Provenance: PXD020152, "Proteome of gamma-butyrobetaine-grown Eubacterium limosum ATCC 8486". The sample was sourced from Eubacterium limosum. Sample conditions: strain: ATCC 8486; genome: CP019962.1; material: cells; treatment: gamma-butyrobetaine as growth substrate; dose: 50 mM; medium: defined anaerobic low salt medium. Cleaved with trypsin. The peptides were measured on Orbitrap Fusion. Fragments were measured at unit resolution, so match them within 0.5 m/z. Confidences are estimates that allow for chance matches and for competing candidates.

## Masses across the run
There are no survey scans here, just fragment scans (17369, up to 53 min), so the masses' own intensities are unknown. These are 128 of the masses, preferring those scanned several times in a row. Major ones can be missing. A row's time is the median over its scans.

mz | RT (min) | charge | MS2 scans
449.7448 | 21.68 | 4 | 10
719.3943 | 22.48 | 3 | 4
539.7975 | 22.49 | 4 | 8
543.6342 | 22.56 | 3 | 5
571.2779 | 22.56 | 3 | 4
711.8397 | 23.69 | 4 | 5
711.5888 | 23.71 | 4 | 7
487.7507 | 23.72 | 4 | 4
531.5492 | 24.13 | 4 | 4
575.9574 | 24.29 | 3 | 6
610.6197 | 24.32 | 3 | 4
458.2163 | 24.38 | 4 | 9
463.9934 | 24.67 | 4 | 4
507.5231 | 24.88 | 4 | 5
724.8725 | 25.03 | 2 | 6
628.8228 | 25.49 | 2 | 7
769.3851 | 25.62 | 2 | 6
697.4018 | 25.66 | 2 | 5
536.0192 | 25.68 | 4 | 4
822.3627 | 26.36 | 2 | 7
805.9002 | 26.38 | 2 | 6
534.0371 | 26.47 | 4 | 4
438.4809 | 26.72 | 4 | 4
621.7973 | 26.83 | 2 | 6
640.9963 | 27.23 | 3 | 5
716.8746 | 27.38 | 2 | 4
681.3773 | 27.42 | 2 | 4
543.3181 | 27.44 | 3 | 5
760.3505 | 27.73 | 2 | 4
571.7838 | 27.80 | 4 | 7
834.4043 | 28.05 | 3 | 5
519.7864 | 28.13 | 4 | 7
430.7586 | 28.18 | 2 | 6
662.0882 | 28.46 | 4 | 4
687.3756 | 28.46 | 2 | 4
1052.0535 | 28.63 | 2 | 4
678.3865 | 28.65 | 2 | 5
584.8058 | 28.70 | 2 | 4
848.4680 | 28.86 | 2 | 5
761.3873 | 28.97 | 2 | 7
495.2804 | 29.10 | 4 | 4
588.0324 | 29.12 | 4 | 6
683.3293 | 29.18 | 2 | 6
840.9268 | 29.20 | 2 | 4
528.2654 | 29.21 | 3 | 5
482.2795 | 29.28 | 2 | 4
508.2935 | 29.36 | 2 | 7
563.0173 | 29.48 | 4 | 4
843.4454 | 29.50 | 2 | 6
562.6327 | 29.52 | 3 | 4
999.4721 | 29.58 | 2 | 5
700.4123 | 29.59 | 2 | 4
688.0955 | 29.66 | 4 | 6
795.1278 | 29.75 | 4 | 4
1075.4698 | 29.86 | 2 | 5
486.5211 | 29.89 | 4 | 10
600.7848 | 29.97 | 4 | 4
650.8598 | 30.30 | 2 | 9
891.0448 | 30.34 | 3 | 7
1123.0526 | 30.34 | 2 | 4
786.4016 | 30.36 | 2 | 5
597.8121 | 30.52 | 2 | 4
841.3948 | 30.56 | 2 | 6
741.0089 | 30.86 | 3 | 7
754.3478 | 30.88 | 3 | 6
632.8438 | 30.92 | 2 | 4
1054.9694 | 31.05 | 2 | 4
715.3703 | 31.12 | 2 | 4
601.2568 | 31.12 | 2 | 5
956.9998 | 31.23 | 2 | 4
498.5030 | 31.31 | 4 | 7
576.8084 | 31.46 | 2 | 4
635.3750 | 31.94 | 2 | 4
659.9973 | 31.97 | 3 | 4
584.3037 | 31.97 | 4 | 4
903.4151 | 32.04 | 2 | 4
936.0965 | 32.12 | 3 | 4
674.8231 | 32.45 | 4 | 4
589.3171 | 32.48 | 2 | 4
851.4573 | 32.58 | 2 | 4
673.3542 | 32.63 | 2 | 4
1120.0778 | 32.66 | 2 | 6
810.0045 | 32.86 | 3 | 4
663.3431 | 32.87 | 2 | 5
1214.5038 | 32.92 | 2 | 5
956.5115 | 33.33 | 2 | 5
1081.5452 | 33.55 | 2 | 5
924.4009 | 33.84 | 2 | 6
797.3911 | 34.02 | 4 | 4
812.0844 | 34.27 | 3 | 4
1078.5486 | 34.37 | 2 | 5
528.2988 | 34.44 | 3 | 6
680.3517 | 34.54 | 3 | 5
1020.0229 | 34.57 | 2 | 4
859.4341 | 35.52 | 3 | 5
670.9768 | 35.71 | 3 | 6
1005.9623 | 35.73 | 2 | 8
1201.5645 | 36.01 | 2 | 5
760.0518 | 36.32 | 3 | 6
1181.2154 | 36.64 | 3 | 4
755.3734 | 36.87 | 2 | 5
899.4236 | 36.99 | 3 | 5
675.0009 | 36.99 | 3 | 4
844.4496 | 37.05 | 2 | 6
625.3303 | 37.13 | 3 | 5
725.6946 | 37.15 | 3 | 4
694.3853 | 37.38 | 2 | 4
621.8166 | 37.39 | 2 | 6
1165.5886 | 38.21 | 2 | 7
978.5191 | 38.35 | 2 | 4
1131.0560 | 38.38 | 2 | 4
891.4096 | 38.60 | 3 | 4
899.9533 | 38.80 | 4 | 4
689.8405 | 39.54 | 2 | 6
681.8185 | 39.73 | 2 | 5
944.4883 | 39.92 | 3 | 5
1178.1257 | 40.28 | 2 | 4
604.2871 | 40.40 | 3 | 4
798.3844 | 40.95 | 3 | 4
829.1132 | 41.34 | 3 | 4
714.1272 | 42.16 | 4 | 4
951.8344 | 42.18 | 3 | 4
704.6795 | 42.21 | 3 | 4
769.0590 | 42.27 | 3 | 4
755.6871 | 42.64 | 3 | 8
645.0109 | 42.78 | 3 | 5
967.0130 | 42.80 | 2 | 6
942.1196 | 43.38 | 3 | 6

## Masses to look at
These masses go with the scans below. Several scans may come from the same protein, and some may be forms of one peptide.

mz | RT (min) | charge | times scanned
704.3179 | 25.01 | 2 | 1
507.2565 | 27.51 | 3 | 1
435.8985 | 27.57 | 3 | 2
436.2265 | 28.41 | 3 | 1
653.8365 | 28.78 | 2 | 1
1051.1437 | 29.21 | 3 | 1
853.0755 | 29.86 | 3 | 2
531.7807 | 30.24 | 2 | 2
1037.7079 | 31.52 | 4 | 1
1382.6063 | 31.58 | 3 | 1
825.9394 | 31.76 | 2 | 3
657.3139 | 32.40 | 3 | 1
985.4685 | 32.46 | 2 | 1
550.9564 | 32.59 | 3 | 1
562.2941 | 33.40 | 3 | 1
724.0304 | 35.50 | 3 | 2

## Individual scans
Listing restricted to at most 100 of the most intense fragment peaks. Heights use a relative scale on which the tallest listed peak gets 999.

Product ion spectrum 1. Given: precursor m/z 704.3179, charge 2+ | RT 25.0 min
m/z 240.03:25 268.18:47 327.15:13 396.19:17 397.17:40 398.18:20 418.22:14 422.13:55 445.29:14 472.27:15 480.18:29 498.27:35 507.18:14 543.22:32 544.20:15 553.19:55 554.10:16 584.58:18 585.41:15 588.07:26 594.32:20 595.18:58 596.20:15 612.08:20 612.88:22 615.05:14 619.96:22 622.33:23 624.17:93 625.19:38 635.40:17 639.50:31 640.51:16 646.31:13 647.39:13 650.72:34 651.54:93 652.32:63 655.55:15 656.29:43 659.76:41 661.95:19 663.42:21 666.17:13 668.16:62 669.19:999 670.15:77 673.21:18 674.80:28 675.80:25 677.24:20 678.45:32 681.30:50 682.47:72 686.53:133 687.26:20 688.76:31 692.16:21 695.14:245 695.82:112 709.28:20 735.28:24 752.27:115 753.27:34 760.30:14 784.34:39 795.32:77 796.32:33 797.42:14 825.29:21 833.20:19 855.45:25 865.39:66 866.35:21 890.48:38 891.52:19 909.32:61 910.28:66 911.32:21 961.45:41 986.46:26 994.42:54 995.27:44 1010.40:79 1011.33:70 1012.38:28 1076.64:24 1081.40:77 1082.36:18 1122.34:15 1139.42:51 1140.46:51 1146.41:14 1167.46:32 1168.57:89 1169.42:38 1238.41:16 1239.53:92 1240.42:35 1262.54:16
Assignments: 422.13 -> y3 +C(cam)DK | 553.19 -> y4 +M | 624.17 -> y5 +A | 752.27 -> y6 +Q | 865.39 -> y7 +I | 994.42 -> y8 +E | 1081.40 -> y9 +S | 1168.57 -> y10 +S | 1239.53 -> y11 +A | 669.19 -> y12^2+ +P | 240.03 -> b3 +APA | 543.22 -> b6 +SSE | 656.29 -> b7 +I | 784.34 -> b8 +Q | 855.45 -> b9 +A | 986.46 -> b10 +M | 735.28 -> y6-NH3 | 695.14 -> parent-H2O^2+ | 544.20 -> b6 M+1 | 554.10 -> y4 M+1 | 625.19 -> y5 M+1 | 753.27 -> y6 M+1 | 866.35 -> y7 M+1 | 1082.36 -> y9 M+1 | 1169.42 -> y10 M+1 | 1240.42 -> y11 M+1
Peptide candidates:
1) APASSEIQAMC(cam)DK: 99%

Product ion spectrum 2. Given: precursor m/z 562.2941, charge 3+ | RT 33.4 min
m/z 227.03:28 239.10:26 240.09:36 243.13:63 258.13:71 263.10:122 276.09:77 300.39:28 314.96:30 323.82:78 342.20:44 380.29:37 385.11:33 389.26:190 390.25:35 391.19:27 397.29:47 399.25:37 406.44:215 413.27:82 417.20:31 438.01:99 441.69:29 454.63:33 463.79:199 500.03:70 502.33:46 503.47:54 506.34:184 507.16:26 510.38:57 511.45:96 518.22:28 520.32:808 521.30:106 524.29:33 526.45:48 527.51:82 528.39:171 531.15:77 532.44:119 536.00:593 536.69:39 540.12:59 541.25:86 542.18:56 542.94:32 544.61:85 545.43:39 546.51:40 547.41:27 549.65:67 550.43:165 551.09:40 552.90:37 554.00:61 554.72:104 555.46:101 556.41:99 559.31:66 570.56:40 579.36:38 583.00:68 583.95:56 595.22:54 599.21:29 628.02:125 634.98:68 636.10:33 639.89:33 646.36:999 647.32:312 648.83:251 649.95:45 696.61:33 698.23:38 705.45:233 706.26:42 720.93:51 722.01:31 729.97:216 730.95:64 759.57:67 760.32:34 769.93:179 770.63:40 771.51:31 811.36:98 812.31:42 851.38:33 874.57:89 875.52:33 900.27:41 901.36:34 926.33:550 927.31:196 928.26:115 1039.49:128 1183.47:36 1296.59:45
Assignments: 276.09 -> y2 +EK | 389.26 -> y3 +L | 559.31 -> y5 +GI | 646.36 -> y6 +S | 759.57 -> y7 +I | 874.57 -> y8 +D | 438.01 -> y8^2+ | 579.36 -> y11^2+ +GPE | 729.97 -> y14^2+ +DAD | 342.20 -> b3 +ILD | 413.27 -> b4 +A | 528.39 -> b5 +D | 811.36 -> b8 +GPE | 406.44 -> b8^2+ | 926.33 -> b9 +D | 463.79 -> b9^2+ | 1039.49 -> b10 +I | 520.32 -> b10^2+ | 1183.47 -> b12 +SG | 1296.59 -> b13 +I | 648.83 -> b13^2+ | 705.45 -> b14^2+ +L | 769.93 -> b15^2+ +E | 258.13 -> y2-H2O | 541.25 -> y5-H2O | 628.02 -> y12-H2O^2+ | 511.45 -> b10-H2O^2+ | 554.72 -> b11-H2O^2+ | 390.25 -> y3 M+1 | 647.32 -> y6 M+1 | 812.31 -> b8 M+1 | 875.52 -> y8 M+1 | 927.31 -> b9 M+1
Peptide candidates:
1) ILDADGPEDISGILEK: 99%

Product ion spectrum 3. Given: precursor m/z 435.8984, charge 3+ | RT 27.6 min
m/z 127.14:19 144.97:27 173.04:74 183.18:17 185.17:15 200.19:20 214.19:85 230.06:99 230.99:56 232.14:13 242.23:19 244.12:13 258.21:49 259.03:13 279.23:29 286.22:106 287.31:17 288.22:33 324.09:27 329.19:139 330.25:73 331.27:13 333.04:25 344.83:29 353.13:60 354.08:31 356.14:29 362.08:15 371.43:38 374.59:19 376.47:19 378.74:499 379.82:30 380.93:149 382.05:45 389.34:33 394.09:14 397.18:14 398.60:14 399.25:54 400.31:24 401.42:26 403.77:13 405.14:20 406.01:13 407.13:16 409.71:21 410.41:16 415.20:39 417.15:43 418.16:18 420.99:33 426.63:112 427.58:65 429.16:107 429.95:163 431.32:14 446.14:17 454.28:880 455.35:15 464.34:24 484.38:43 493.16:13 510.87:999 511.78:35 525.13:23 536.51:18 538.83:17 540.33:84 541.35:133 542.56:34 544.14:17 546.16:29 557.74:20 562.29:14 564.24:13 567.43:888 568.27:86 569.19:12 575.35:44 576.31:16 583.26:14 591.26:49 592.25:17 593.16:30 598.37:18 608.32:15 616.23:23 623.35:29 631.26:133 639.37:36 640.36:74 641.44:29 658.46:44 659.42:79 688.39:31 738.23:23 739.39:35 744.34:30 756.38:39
Assignments: 380.93 -> y6^2+ | 454.28 -> y7^2+ +F | 510.87 -> y8^2+ +L | 567.43 -> y9^2+ +I | 173.04 -> b2 +GD | 286.22 -> b3 +I | 399.25 -> b4 +L | 659.42 -> b6 +FI | 429.95 -> parent-H2O^3+
Peptide candidates:
1) GDILFINDRDK: 99%

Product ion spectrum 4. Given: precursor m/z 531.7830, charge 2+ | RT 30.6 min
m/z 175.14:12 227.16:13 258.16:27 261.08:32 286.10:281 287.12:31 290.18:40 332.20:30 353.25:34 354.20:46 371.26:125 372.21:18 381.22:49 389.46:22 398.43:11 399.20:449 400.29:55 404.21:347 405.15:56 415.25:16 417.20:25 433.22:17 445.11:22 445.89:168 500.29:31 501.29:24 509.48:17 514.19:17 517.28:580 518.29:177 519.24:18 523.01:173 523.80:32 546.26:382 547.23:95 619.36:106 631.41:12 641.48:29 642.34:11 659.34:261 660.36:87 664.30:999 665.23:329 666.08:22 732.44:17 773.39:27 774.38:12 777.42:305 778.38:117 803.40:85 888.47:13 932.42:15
Compared with scan 3, this peptide measures about 243.12 Da lighter. Shared peaks include scan 3's b3, b4 and b6. Shifted by that mass, divided by the ion's charge: that scan's y9^2+ to 445.89 (y7^2+ here).
Assignments: 175.14 -> y1 +R | 290.18 -> y2 +D | 404.21 -> y3 +N | 517.28 -> y4 +I | 664.30 -> y5 +F | 777.42 -> y6 +L | 445.89 -> y7^2+ +I | 286.10 -> b3 +GDI | 399.20 -> b4 +L | 546.26 -> b5 +F | 659.34 -> b6 +I | 773.39 -> b7 +N | 888.47 -> b8 +D | 500.29 -> y4-NH3 | 381.22 -> b4-H2O | 641.48 -> b6-H2O | 258.16 -> a3 | 371.26 -> a4 | 523.01 -> parent-H2O^2+ | 400.29 -> b4 M+1 | 405.15 -> y3 M+1 | 518.29 -> y4 M+1 | 547.23 -> b5 M+1 | 642.34 -> b6-H2O M+1 | 660.36 -> b6 M+1 | 665.23 -> y5 M+1 | 774.38 -> b7 M+1 | 778.38 -> y6 M+1
Peptide candidates:
1) GDILFINDR: 99%

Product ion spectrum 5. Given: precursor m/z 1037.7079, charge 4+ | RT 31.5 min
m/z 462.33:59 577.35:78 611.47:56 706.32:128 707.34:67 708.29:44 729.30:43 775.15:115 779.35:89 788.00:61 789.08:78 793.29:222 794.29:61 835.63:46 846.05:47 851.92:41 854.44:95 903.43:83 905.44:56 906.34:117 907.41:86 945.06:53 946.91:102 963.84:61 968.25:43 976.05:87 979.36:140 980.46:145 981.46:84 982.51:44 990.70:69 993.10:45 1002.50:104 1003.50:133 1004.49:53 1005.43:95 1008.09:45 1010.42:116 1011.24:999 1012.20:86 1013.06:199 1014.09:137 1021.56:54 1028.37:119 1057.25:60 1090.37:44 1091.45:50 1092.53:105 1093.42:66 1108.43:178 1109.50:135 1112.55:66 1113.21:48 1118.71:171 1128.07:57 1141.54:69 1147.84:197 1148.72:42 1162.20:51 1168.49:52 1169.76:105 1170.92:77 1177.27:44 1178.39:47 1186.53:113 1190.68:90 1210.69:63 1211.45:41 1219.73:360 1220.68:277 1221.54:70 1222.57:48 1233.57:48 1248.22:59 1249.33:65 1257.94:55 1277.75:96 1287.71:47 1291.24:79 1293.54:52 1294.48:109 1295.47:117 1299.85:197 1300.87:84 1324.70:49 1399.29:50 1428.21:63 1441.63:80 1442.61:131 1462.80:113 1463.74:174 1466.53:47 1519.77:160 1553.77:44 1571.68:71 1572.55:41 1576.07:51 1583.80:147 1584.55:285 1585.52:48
Assignments: 462.33 -> y4 | 577.35 -> y5 +D | 706.32 -> y6 +E | 793.29 -> y7 +S | 979.36 -> y8 +W | 1108.43 -> y9 +E | 854.44 -> y15^2+ | 1003.50 -> y18^2+ +AQV | 903.43 -> b8 | 1186.53 -> b11 +PSV | 946.91 -> b17^2+ | 1219.73 -> b22^2+ | 1299.85 -> b23^2+ +C(cam) | 1462.80 -> b27^2+ | 1583.80 -> b29^2+ +IE | 1090.37 -> y9-H2O | 1091.45 -> y9-NH3 | 707.34 -> y6 M+1 | 794.29 -> y7 M+1 | 1109.50 -> y9 M+1
Peptide candidates:
1) KVATPYENPSVDC(cam)IGC(cam)TSC(cam)AQVC(cam)PTGAIEWSEDGETR at M+3: 98%

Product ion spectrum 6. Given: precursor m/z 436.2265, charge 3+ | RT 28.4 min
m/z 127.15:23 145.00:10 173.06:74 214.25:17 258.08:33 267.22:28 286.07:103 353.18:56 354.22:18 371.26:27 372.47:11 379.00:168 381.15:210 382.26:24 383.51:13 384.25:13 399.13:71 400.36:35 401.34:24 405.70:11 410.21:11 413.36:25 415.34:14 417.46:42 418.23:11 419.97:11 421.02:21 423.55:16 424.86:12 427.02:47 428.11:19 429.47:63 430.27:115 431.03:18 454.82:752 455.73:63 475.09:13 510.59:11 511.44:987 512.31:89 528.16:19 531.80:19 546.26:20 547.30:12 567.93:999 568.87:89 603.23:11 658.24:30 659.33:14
Against scan 3, this peptide measures about 0.98 Da heavier. Recurring here: that scan's b2, b3 and b4.
Assignments: 267.22 -> y4^2+ | 454.82 -> y7^2+ +FIN(deam) | 511.44 -> y8^2+ +L | 567.93 -> y9^2+ +I | 173.06 -> b2 +GD | 286.07 -> b3 +I | 399.13 -> b4 +L | 258.08 -> a3 | 379.00 -> y9^3+ or b7-H2O^2+ | 381.15 -> y6^2+ or b4-H2O | 430.27 -> parent-H2O^3+
Peptide candidates:
1) GDILFIN(deam)DRDK: 95%

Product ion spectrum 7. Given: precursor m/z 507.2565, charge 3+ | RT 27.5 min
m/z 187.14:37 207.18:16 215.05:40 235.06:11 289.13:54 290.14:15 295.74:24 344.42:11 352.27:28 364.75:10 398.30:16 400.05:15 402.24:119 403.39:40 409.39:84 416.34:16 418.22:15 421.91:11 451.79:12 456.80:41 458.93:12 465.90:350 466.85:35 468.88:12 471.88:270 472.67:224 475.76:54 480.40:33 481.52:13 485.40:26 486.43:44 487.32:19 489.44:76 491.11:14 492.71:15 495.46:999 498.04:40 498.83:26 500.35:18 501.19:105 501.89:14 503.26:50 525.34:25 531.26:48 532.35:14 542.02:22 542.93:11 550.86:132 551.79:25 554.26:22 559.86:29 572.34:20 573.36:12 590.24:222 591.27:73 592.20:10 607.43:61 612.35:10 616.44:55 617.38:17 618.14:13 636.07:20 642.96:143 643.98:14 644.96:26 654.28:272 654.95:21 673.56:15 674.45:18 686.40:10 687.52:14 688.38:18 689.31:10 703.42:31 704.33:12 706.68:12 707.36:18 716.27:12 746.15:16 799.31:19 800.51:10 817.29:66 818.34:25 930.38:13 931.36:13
Assignments: 289.13 -> y2 +NR | 402.24 -> y3 +I | 503.26 -> y4 +T | 590.24 -> y5 +S | 295.74 -> y5^2+ | 703.42 -> y6 +I | 352.27 -> y6^2+ | 495.46 -> y10^2+ | 644.96 -> y13^2+ +DAL | 531.26 -> b5 | 817.29 -> b9 | 409.39 -> b9^2+ | 465.90 -> b10^2+ +I | 559.86 -> b12^2+ +ST | 616.44 -> b13^2+ +I | 572.34 -> y5-H2O | 550.86 -> b12-H2O^2+ | 501.19 -> parent-H2O^3+ | 403.39 -> y3 M+1 | 532.35 -> b5 M+1 | 591.27 -> y5 M+1 | 704.33 -> y6 M+1 | 818.34 -> b9 M+1
Peptide candidates:
1) AC(cam)DALGTGAISTINR: 99%

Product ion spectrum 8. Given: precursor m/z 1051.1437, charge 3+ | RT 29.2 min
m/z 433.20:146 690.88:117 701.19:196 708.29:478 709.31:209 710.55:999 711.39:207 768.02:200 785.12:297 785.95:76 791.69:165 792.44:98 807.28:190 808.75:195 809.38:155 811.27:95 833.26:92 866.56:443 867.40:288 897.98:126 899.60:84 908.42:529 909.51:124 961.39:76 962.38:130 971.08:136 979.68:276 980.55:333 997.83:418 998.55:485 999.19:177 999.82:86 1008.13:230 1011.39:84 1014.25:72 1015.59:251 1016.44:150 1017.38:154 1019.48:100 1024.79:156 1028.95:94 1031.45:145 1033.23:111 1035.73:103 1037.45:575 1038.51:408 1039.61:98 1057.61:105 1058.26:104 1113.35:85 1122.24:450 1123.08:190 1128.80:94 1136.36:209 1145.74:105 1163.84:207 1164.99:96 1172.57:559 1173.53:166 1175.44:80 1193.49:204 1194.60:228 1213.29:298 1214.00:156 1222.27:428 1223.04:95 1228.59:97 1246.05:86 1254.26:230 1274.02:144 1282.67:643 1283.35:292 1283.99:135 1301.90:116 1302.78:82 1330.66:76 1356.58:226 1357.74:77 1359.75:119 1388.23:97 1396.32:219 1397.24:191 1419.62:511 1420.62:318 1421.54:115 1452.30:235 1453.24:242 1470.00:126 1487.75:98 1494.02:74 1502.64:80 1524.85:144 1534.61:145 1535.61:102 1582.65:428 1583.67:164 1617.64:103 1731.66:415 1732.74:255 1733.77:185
Assignments: 433.20 -> y4 | 708.29 -> y6 +C(cam)D | 807.28 -> y7 +V | 908.42 -> y8 +T | 1037.45 -> y9 +E | 1193.49 -> y11 +GV | 1419.62 -> y13 +PE | 710.55 -> y13^2+ | 1534.61 -> y14 +D | 768.02 -> y14^2+ | 897.98 -> y16^2+ +ME | 962.38 -> y17^2+ +E | 1254.26 -> y22^2+ | 1282.67 -> y23^2+ +G | 1396.32 -> y25^2+ +NL | 1031.45 -> b9 | 1356.58 -> b12 +PVE | 1487.75 -> b13 +M | 1731.66 -> b15 +ED | 866.56 -> b15^2+ | 979.68 -> b17^2+ +PE | 1008.13 -> b18^2+ +G | 1057.61 -> b19^2+ +V | 1122.24 -> b20^2+ +E | 1222.27 -> b22^2+ +TV | 1359.75 -> b24^2+ +C(cam)D | 1388.23 -> b25^2+ +G | 1452.30 -> b26^2+ +Q | 1502.64 -> b27^2+ +T | 1019.48 -> y9-H2O | 1172.57 -> y21^2+ or b21^2+ | 709.31 -> y6 M+1 | 909.51 -> y8 M+1 | 1038.51 -> y9 M+1 | 1357.74 -> b12 M+1 | 1420.62 -> y13 M+1 | 1535.61 -> y14 M+1 | 1732.74 -> b15 M+1
Peptide candidates:
1) LVM(ox)NLGYSHPVEMEDPEGVETVC(cam)DGQTK at M+1: 99%

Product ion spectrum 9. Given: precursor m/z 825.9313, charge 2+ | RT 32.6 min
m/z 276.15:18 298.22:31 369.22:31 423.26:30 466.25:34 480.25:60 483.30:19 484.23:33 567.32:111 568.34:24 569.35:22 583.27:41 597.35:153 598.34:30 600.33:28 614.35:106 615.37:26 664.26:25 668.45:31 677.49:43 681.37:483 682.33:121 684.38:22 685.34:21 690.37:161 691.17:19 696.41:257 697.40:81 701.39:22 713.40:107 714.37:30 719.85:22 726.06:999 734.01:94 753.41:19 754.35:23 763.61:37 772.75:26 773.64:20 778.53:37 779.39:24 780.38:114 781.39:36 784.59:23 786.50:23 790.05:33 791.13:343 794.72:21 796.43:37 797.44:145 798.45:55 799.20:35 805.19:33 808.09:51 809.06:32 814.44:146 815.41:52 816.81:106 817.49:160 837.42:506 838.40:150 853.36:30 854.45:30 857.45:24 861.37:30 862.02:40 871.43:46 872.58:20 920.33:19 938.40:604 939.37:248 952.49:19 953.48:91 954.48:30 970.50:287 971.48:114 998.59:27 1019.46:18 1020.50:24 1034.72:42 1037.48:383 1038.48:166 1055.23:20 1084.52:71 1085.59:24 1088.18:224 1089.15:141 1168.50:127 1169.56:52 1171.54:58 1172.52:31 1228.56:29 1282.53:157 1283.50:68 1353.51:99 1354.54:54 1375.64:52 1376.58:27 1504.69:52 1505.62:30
Assignments: 276.15 -> y2 +EK | 423.26 -> y3 +F | 480.25 -> y4 +G | 567.32 -> y5 +S | 681.37 -> y6 +N | 780.38 -> y7 +V | 837.42 -> y8 +G | 938.40 -> y9 +T | 1037.48 -> y10 +V | 1168.50 -> y11 +M | 1282.53 -> y12 +N | 1353.51 -> y13 +A | 734.01 -> y14^2+ +I | 298.22 -> b3 +ALI | 369.22 -> b4 +A | 483.30 -> b5 +N | 614.35 -> b6 +M | 713.40 -> b7 +V | 814.44 -> b8 +T | 871.43 -> b9 +G | 970.50 -> b10 +V | 1084.52 -> b11 +N | 1171.54 -> b12 +S | 1228.56 -> b13 +G | 1375.64 -> b14 +F | 1504.69 -> b15 +E | 664.26 -> y6-NH3 | 1019.46 -> y10-H2O | 1020.50 -> y10-NH3 | 466.25 -> b5-NH3 | 597.35 -> b6-NH3 | 696.41 -> b7-NH3 | 796.43 -> b8-H2O | 797.44 -> b8-NH3 | 853.36 -> b9-H2O | 854.45 -> b9-NH3 | 952.49 -> b10-H2O | 953.48 -> b10-NH3 | 816.81 -> parent-H2O^2+ | 568.34 -> y5 M+1 | 598.34 -> b6-NH3 M+1 | 615.37 -> b6 M+1 | 682.33 -> y6 M+1 | 697.40 -> b7-NH3 M+1 | 714.37 -> b7 M+1 | 781.39 -> y7 M+1 | 798.45 -> b8-NH3 M+1 | 815.41 -> b8 M+1 | 838.40 -> y8 M+1 | 872.58 -> b9 M+1 | 939.37 -> y9 M+1 | 954.48 -> b10-NH3 M+1 | 971.48 -> b10 M+1 | 1038.48 -> y10 M+1 | 1085.59 -> b11 M+1 | 1169.56 -> y11 M+1 | 1172.52 -> b12 M+1 | 1283.50 -> y12 M+1 | 1354.54 -> y13 M+1 | 1376.58 -> b14 M+1 | 1505.62 -> b15 M+1
Peptide candidates:
1) ALIANMVTGVNSGFEK: 99%

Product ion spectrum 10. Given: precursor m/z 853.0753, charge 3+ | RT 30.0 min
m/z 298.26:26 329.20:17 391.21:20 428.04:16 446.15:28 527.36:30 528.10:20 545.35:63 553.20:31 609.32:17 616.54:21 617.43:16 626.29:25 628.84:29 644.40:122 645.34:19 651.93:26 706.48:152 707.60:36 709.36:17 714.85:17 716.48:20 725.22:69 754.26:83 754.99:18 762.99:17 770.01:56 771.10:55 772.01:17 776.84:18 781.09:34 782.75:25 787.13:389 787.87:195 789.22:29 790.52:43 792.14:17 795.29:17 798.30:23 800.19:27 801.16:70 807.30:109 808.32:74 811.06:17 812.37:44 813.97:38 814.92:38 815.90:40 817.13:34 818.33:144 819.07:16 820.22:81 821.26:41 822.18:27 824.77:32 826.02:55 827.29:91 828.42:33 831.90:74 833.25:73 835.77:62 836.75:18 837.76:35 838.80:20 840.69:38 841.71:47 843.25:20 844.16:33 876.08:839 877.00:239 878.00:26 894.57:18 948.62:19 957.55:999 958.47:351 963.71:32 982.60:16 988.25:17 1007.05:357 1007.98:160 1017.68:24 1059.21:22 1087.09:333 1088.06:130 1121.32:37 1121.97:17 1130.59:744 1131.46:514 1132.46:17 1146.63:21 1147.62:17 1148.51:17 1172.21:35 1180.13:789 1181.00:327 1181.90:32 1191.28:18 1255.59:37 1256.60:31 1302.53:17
Assignments: 1255.59 -> y10 | 706.48 -> y11^2+ +R | 827.29 -> y13^2+ +LE | 876.08 -> y14^2+ +P | 957.55 -> y15^2+ +Y | 1007.05 -> y16^2+ +V | 1087.09 -> y17^2+ +C(cam) | 1130.59 -> y18^2+ +S | 754.26 -> y18^3+ | 1180.13 -> y19^2+ +V | 787.13 -> y19^3+ | 820.22 -> y20^3+ +V | 298.26 -> b3 +VVV | 545.35 -> b5 +SC(cam) | 644.40 -> b6 +V | 807.30 -> b7 +Y | 1146.63 -> b10 +PLE | 651.93 -> b11^2+ +R | 818.33 -> y13-H2O^2+ | 527.36 -> b5-H2O | 626.29 -> b6-H2O | 645.34 -> b6 M+1 | 1147.62 -> b10 M+1 | 1256.60 -> y10 M+1
Peptide candidates:
1) VVVSC(cam)VYPLERPC(cam)EVYTDSER: 99%

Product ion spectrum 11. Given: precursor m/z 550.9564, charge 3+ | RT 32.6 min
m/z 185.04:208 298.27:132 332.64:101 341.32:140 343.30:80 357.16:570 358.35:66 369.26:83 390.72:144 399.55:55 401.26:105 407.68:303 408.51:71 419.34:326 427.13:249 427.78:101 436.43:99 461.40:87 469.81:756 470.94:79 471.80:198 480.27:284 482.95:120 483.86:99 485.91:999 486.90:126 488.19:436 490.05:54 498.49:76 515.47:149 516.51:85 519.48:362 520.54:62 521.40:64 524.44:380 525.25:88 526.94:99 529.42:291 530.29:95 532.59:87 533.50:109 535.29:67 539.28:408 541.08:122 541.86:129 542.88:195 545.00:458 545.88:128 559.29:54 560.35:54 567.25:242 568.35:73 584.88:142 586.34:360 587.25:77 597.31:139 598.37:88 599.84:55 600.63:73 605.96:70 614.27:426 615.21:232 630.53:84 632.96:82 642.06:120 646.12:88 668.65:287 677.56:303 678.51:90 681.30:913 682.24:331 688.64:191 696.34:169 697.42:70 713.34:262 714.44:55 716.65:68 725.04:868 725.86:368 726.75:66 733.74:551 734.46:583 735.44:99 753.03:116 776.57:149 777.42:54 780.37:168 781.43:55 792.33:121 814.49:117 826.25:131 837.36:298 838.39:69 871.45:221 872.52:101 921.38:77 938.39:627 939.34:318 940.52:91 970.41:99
Same neutral mass as scan 9, at another charge and at about the same time. Shared peaks include scan 9's b10, y4, y5, y6, y7, y8, y9 and y14^2+.
Assignments: 480.27 -> y4 | 567.25 -> y5 +S | 681.30 -> y6 +N | 780.37 -> y7 +V | 837.36 -> y8 +G | 419.34 -> y8^2+ | 938.39 -> y9 +T | 469.81 -> y9^2+ | 519.48 -> y10^2+ +V | 584.88 -> y11^2+ +M | 642.06 -> y12^2+ +N | 677.56 -> y13^2+ +A | 733.74 -> y14^2+ +I | 185.04 -> b2 +AL | 298.27 -> b3 +I | 369.26 -> b4 +A | 614.27 -> b6 +NM | 713.34 -> b7 +V | 814.49 -> b8 +T | 407.68 -> b8^2+ | 871.45 -> b9 +G | 436.43 -> b9^2+ | 970.41 -> b10 +V | 485.91 -> b10^2+ | 542.88 -> b11^2+ +N | 586.34 -> b12^2+ +S | 753.03 -> b15^2+ +GFE | 921.38 -> y9-NH3 | 597.31 -> b6-NH3 | 696.34 -> b7-NH3 | 605.96 -> b13-H2O^2+ | 545.00 -> parent-H2O^3+ | 568.35 -> y5 M+1 | 682.24 -> y6 M+1 | 697.42 -> b7-NH3 M+1 | 714.44 -> b7 M+1 | 838.39 -> y8 M+1 | 872.52 -> b9 M+1 | 939.34 -> y9 M+1
Peptide candidates:
1) ALIANMVTGVNSGFEK: 99%

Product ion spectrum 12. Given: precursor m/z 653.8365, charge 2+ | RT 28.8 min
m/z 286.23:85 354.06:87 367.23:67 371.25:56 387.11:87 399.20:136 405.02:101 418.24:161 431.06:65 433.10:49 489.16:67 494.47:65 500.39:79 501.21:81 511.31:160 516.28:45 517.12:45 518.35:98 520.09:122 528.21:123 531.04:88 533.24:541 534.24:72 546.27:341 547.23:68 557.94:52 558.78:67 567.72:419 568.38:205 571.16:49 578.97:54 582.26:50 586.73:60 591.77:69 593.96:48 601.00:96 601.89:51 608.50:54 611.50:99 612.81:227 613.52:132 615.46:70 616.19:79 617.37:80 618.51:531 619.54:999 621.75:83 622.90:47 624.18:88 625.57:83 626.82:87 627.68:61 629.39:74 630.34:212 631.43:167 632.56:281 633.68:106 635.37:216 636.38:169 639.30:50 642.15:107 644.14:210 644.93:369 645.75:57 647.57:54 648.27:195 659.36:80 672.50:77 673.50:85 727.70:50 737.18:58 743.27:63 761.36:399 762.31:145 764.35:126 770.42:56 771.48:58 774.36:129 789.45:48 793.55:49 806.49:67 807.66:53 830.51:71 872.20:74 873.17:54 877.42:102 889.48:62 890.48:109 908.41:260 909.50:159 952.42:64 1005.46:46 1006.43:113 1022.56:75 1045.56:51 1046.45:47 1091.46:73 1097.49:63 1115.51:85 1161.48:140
Same neutral mass as scan 6, in a different charge state and at about the same time. The peaks in common include that scan's b3, b4, y8^2+ and y9^2+.
Assignments: 418.24 -> y3 +RDK | 533.24 -> y4 +D | 648.27 -> y5 +N(deam) | 761.36 -> y6 +I | 908.41 -> y7 +F | 511.31 -> y8^2+ +L | 567.72 -> y9^2+ +I | 625.57 -> y10^2+ +D | 286.23 -> b3 +GDI | 399.20 -> b4 +L | 546.27 -> b5 +F | 659.36 -> b6 +I | 774.36 -> b7 +N(deam) | 889.48 -> b8 +D | 1045.56 -> b9 +R | 516.28 -> y4-NH3 | 743.27 -> y6-H2O | 528.21 -> b5-H2O | 371.25 -> a4 | 644.93 -> parent-H2O^2+ | 534.24 -> y4 M+1 | 547.23 -> b5 M+1 | 762.31 -> y6 M+1 | 909.50 -> y7 M+1
Peptide candidates:
1) GDILFIN(deam)DRDK: 99%

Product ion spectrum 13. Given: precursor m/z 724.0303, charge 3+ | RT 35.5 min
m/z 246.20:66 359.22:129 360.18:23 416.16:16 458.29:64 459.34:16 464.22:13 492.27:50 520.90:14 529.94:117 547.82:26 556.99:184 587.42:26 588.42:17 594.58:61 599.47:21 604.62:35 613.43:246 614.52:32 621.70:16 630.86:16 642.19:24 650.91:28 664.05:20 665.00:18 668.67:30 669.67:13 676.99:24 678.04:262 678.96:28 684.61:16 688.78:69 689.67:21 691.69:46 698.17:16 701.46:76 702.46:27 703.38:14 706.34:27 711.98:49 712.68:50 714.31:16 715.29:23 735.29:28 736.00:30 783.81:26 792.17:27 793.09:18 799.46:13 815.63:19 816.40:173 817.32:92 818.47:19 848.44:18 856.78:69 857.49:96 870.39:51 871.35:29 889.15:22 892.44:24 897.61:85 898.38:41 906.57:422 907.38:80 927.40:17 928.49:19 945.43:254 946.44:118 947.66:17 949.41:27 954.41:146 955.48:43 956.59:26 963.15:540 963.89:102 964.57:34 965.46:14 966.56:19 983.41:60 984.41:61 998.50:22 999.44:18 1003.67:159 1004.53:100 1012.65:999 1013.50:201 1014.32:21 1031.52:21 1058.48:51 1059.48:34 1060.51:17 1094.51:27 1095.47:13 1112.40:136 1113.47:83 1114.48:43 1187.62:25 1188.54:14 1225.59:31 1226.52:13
Assignments: 246.20 -> y2 +VK | 359.22 -> y3 +I | 458.29 -> y4 +V | 587.42 -> y5 +E | 701.46 -> y6 +N | 816.40 -> y7 +D | 945.43 -> y8 +E | 1058.48 -> y9 +I | 529.94 -> y9^2+ | 1187.62 -> y10 +E | 650.91 -> y11^2+ +I | 870.39 -> b7 | 983.41 -> b8 +I | 1112.40 -> b9 +E | 556.99 -> b9^2+ | 1225.59 -> b10 +I | 613.43 -> b10^2+ | 678.04 -> b11^2+ +E | 735.29 -> b12^2+ +D | 906.57 -> b15^2+ +NEV | 963.15 -> b16^2+ +I | 1012.65 -> b17^2+ +V | 1094.51 -> b9-H2O | 897.61 -> b15-H2O^2+ | 1003.67 -> b17-H2O^2+ | 954.41 -> b16-NH3^2+ or b16-H2O^2+ | 360.18 -> y3 M+1 | 459.34 -> y4 M+1 | 702.46 -> y6 M+1 | 817.32 -> y7 M+1 | 871.35 -> b7 M+1 | 946.44 -> y8 M+1 | 1059.48 -> y9 M+1 | 1095.47 -> b9-H2O M+1 | 1113.47 -> b9 M+1 | 1188.54 -> y10 M+1 | 1226.52 -> b10 M+1
Peptide candidates:
1) EFHPDMIIEIEDNEVIVK: 99%

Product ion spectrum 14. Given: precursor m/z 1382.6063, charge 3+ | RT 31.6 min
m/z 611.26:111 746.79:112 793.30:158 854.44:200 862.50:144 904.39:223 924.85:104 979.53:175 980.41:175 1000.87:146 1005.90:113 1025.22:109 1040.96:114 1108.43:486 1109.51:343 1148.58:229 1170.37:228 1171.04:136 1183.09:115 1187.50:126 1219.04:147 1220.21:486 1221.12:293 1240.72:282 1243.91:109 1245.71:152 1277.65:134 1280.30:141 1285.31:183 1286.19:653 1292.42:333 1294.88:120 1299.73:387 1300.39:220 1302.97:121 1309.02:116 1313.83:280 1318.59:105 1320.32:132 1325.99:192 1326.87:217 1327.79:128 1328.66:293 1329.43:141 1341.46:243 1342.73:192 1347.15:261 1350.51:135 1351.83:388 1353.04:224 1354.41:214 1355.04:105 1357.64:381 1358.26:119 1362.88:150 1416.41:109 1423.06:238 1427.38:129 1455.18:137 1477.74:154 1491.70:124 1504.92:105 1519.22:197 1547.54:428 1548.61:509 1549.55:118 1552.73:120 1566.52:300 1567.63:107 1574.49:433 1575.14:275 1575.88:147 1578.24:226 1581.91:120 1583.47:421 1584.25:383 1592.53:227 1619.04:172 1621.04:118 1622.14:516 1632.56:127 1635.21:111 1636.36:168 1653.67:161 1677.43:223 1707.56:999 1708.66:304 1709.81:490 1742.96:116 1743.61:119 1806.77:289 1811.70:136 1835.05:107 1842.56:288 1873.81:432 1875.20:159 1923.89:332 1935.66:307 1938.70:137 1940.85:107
Assignments: 793.30 -> y7 | 1108.43 -> y9 +EW | 611.26 -> y10^2+ +I | 1292.42 -> y11 +A | 1547.54 -> y14 +PTG | 1707.56 -> y15 +C(cam) | 854.44 -> y15^2+ | 1806.77 -> y16 +V | 1286.19 -> y23^2+ | 1342.73 -> y24^2+ +I | 1622.14 -> y29^2+ | 1743.61 -> y31^2+ +EN(deam) | 1873.81 -> y33^2+ +PY | 1923.89 -> y34^2+ +T | 904.39 -> b8 | 1187.50 -> b11 +PSV | 1632.56 -> b15 | 1220.21 -> b22^2+ | 1299.73 -> b23^2+ +C(cam) | 1427.38 -> b26^2+ +PTG | 1677.43 -> b30^2+ | 1842.56 -> b33^2+ +SED | 1935.66 -> b35^2+ +GE | 1170.37 -> b21^2+ or b11-NH3 | 1109.51 -> y9 M+1 | 1548.61 -> y14 M+1 | 1708.66 -> y15 M+1
Peptide candidates:
1) KVATPYEN(deam)PSVDC(cam)IGC(cam)TSC(cam)AQVC(cam)PTGAIEWSEDGETR: 60%
2) KVATPYENPSVDC(cam)IGC(cam)TSC(cam)AQVC(cam)PTGAIEWSEDGETR at M+1: 25%

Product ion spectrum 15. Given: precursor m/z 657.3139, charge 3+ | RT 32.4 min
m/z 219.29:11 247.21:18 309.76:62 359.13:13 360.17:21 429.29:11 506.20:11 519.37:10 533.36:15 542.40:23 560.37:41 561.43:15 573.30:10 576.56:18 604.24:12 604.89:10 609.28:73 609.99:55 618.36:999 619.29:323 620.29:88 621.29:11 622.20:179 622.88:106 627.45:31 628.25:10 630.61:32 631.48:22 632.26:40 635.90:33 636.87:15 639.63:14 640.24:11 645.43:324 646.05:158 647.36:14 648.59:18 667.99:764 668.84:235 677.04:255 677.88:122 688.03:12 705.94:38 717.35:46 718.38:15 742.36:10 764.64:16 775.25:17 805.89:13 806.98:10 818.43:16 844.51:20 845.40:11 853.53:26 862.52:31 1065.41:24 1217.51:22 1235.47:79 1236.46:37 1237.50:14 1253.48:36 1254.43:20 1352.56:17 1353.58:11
Assignments: 618.36 -> y5 | 309.76 -> y5^2+ | 717.35 -> y6 +V | 705.94 -> y12^2+ | 862.52 -> y15^2+ +LSL | 360.17 -> b3 +FVL | 560.37 -> b5 +SL | 1065.41 -> b9 | 1253.48 -> b11 +ST | 627.45 -> b11^2+ | 677.04 -> b12^2+ +V | 853.53 -> y15-H2O^2+ | 542.40 -> b5-H2O | 1235.47 -> b11-H2O | 667.99 -> b12-H2O^2+ | 561.43 -> b5 M+1 | 619.29 -> y5 M+1 | 718.38 -> y6 M+1 | 1236.46 -> b11-H2O M+1 | 1254.43 -> b11 M+1
Peptide candidates:
1) FVLSLSC(cam)EESTVPDC(cam)VK: 99%

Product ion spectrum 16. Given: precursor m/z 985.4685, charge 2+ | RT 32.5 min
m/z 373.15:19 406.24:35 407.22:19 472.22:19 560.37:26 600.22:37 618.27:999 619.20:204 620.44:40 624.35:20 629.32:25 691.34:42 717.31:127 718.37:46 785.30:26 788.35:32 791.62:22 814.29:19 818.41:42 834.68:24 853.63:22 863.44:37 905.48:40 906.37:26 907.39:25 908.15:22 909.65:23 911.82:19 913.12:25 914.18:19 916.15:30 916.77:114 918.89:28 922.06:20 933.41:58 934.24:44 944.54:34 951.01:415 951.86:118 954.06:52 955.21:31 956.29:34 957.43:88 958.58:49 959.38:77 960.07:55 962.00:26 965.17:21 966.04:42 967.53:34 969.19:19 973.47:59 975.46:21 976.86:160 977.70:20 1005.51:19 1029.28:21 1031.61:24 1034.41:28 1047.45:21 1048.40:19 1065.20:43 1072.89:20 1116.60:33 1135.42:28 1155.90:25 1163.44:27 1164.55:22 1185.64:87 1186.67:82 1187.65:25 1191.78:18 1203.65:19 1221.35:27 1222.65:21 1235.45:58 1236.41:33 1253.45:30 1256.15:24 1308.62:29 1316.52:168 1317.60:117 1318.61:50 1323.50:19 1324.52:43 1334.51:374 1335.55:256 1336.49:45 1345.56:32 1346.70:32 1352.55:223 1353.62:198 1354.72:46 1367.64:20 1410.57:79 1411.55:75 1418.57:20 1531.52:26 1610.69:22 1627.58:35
Same neutral mass as scan 15, at another charge and at about the same time. Recurring here: that scan's b5, b11, y5 and y6.
Assignments: 406.24 -> y3 +C(cam)VK | 618.27 -> y5 +PD | 717.31 -> y6 +V | 818.41 -> y7 +T | 905.48 -> y8 +S | 1034.41 -> y9 +E | 1163.44 -> y10 +E | 1410.57 -> y12 +SC(cam) | 1610.69 -> y14 +SL | 560.37 -> b5 | 1253.45 -> b11 | 1352.55 -> b12 +V | 600.22 -> y5-H2O | 629.32 -> b6-H2O | 1047.45 -> b9-H2O | 1235.45 -> b11-H2O | 1334.51 -> b12-H2O | 619.20 -> y5 M+1 | 718.37 -> y6 M+1 | 906.37 -> y8 M+1 | 1164.55 -> y10 M+1 | 1236.41 -> b11-H2O M+1 | 1335.55 -> b12-H2O M+1 | 1353.62 -> b12 M+1 | 1411.55 -> y12 M+1
Peptide candidates:
1) FVLSLSC(cam)EESTVPDC(cam)VK: 99%

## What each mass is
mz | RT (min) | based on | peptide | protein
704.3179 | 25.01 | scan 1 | APASSEIQAMC(cam)DK | Ferredoxin (A0AAC9W4B5)
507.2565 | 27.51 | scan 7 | AC(cam)DALGTGAISTINR | Ferredoxin (A0AAC9W4B5)
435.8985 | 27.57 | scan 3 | GDILFINDRDK | Uncharacterized protein (A0A0U2MHS1)
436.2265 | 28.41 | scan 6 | GDILFIN(deam)DRDK | Uncharacterized protein (A0A0U2MHS1)
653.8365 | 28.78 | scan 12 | GDILFIN(deam)DRDK | Uncharacterized protein (A0A0U2MHS1)
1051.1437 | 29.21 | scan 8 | LVM(ox)NLGYSHPVEMEDPEGVETVC(cam)DGQTK at M+1 | rplF
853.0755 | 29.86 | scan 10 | VVVSC(cam)VYPLERPC(cam)EVYTDSER | Ferredoxin (A0AAC9W4B5)
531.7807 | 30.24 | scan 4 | GDILFINDR | Uncharacterized protein (A0A0U2MHS1)
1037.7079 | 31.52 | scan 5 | KVATPYENPSVDC(cam)IGC(cam)TSC(cam)AQVC(cam)PTGAIEWSEDGETR at M+3 | Ferredoxin (A0AAC9W4B5)
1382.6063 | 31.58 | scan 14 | KVATPYEN(deam)PSVDC(cam)IGC(cam)TSC(cam)AQVC(cam)PTGAIEWSEDGETR (uncertain) | Ferredoxin (A0AAC9W4B5)
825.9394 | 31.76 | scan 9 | ALIANMVTGVNSGFEK | rplF
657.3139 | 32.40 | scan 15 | FVLSLSC(cam)EESTVPDC(cam)VK | Uncharacterized protein (A0A0U2MHS1)
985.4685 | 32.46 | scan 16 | FVLSLSC(cam)EESTVPDC(cam)VK | Uncharacterized protein (A0A0U2MHS1)
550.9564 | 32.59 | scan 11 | ALIANMVTGVNSGFEK | rplF
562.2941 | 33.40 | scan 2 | ILDADGPEDISGILEK | Uncharacterized protein (A0A0U2MHS1)
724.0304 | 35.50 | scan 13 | EFHPDMIIEIEDNEVIVK | rplF

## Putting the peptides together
- Scans 1, 5, 7, 10 and 14: 4 peptides of Ferredoxin (B2M23_16045, A0AAC9W4B5). These scans cover residues 60-80, 96-108, 134-148 and 153-189 of its 248 residues.
- Scans 2, 3, 4, 6, 12, 15 and 16: 4 peptides of Uncharacterized protein (B2M23_07925, A0A0U2MHS1). These scans cover residues 30-40, 90-105 and 117-133 of its 136 residues.
- Scans 8, 9, 11 and 13: 3 peptides of Large ribosomal subunit protein uL6 (rplF, A0AAC9QT28). These scans cover residues 36-53, 70-85 and 103-130 of its 177 residues.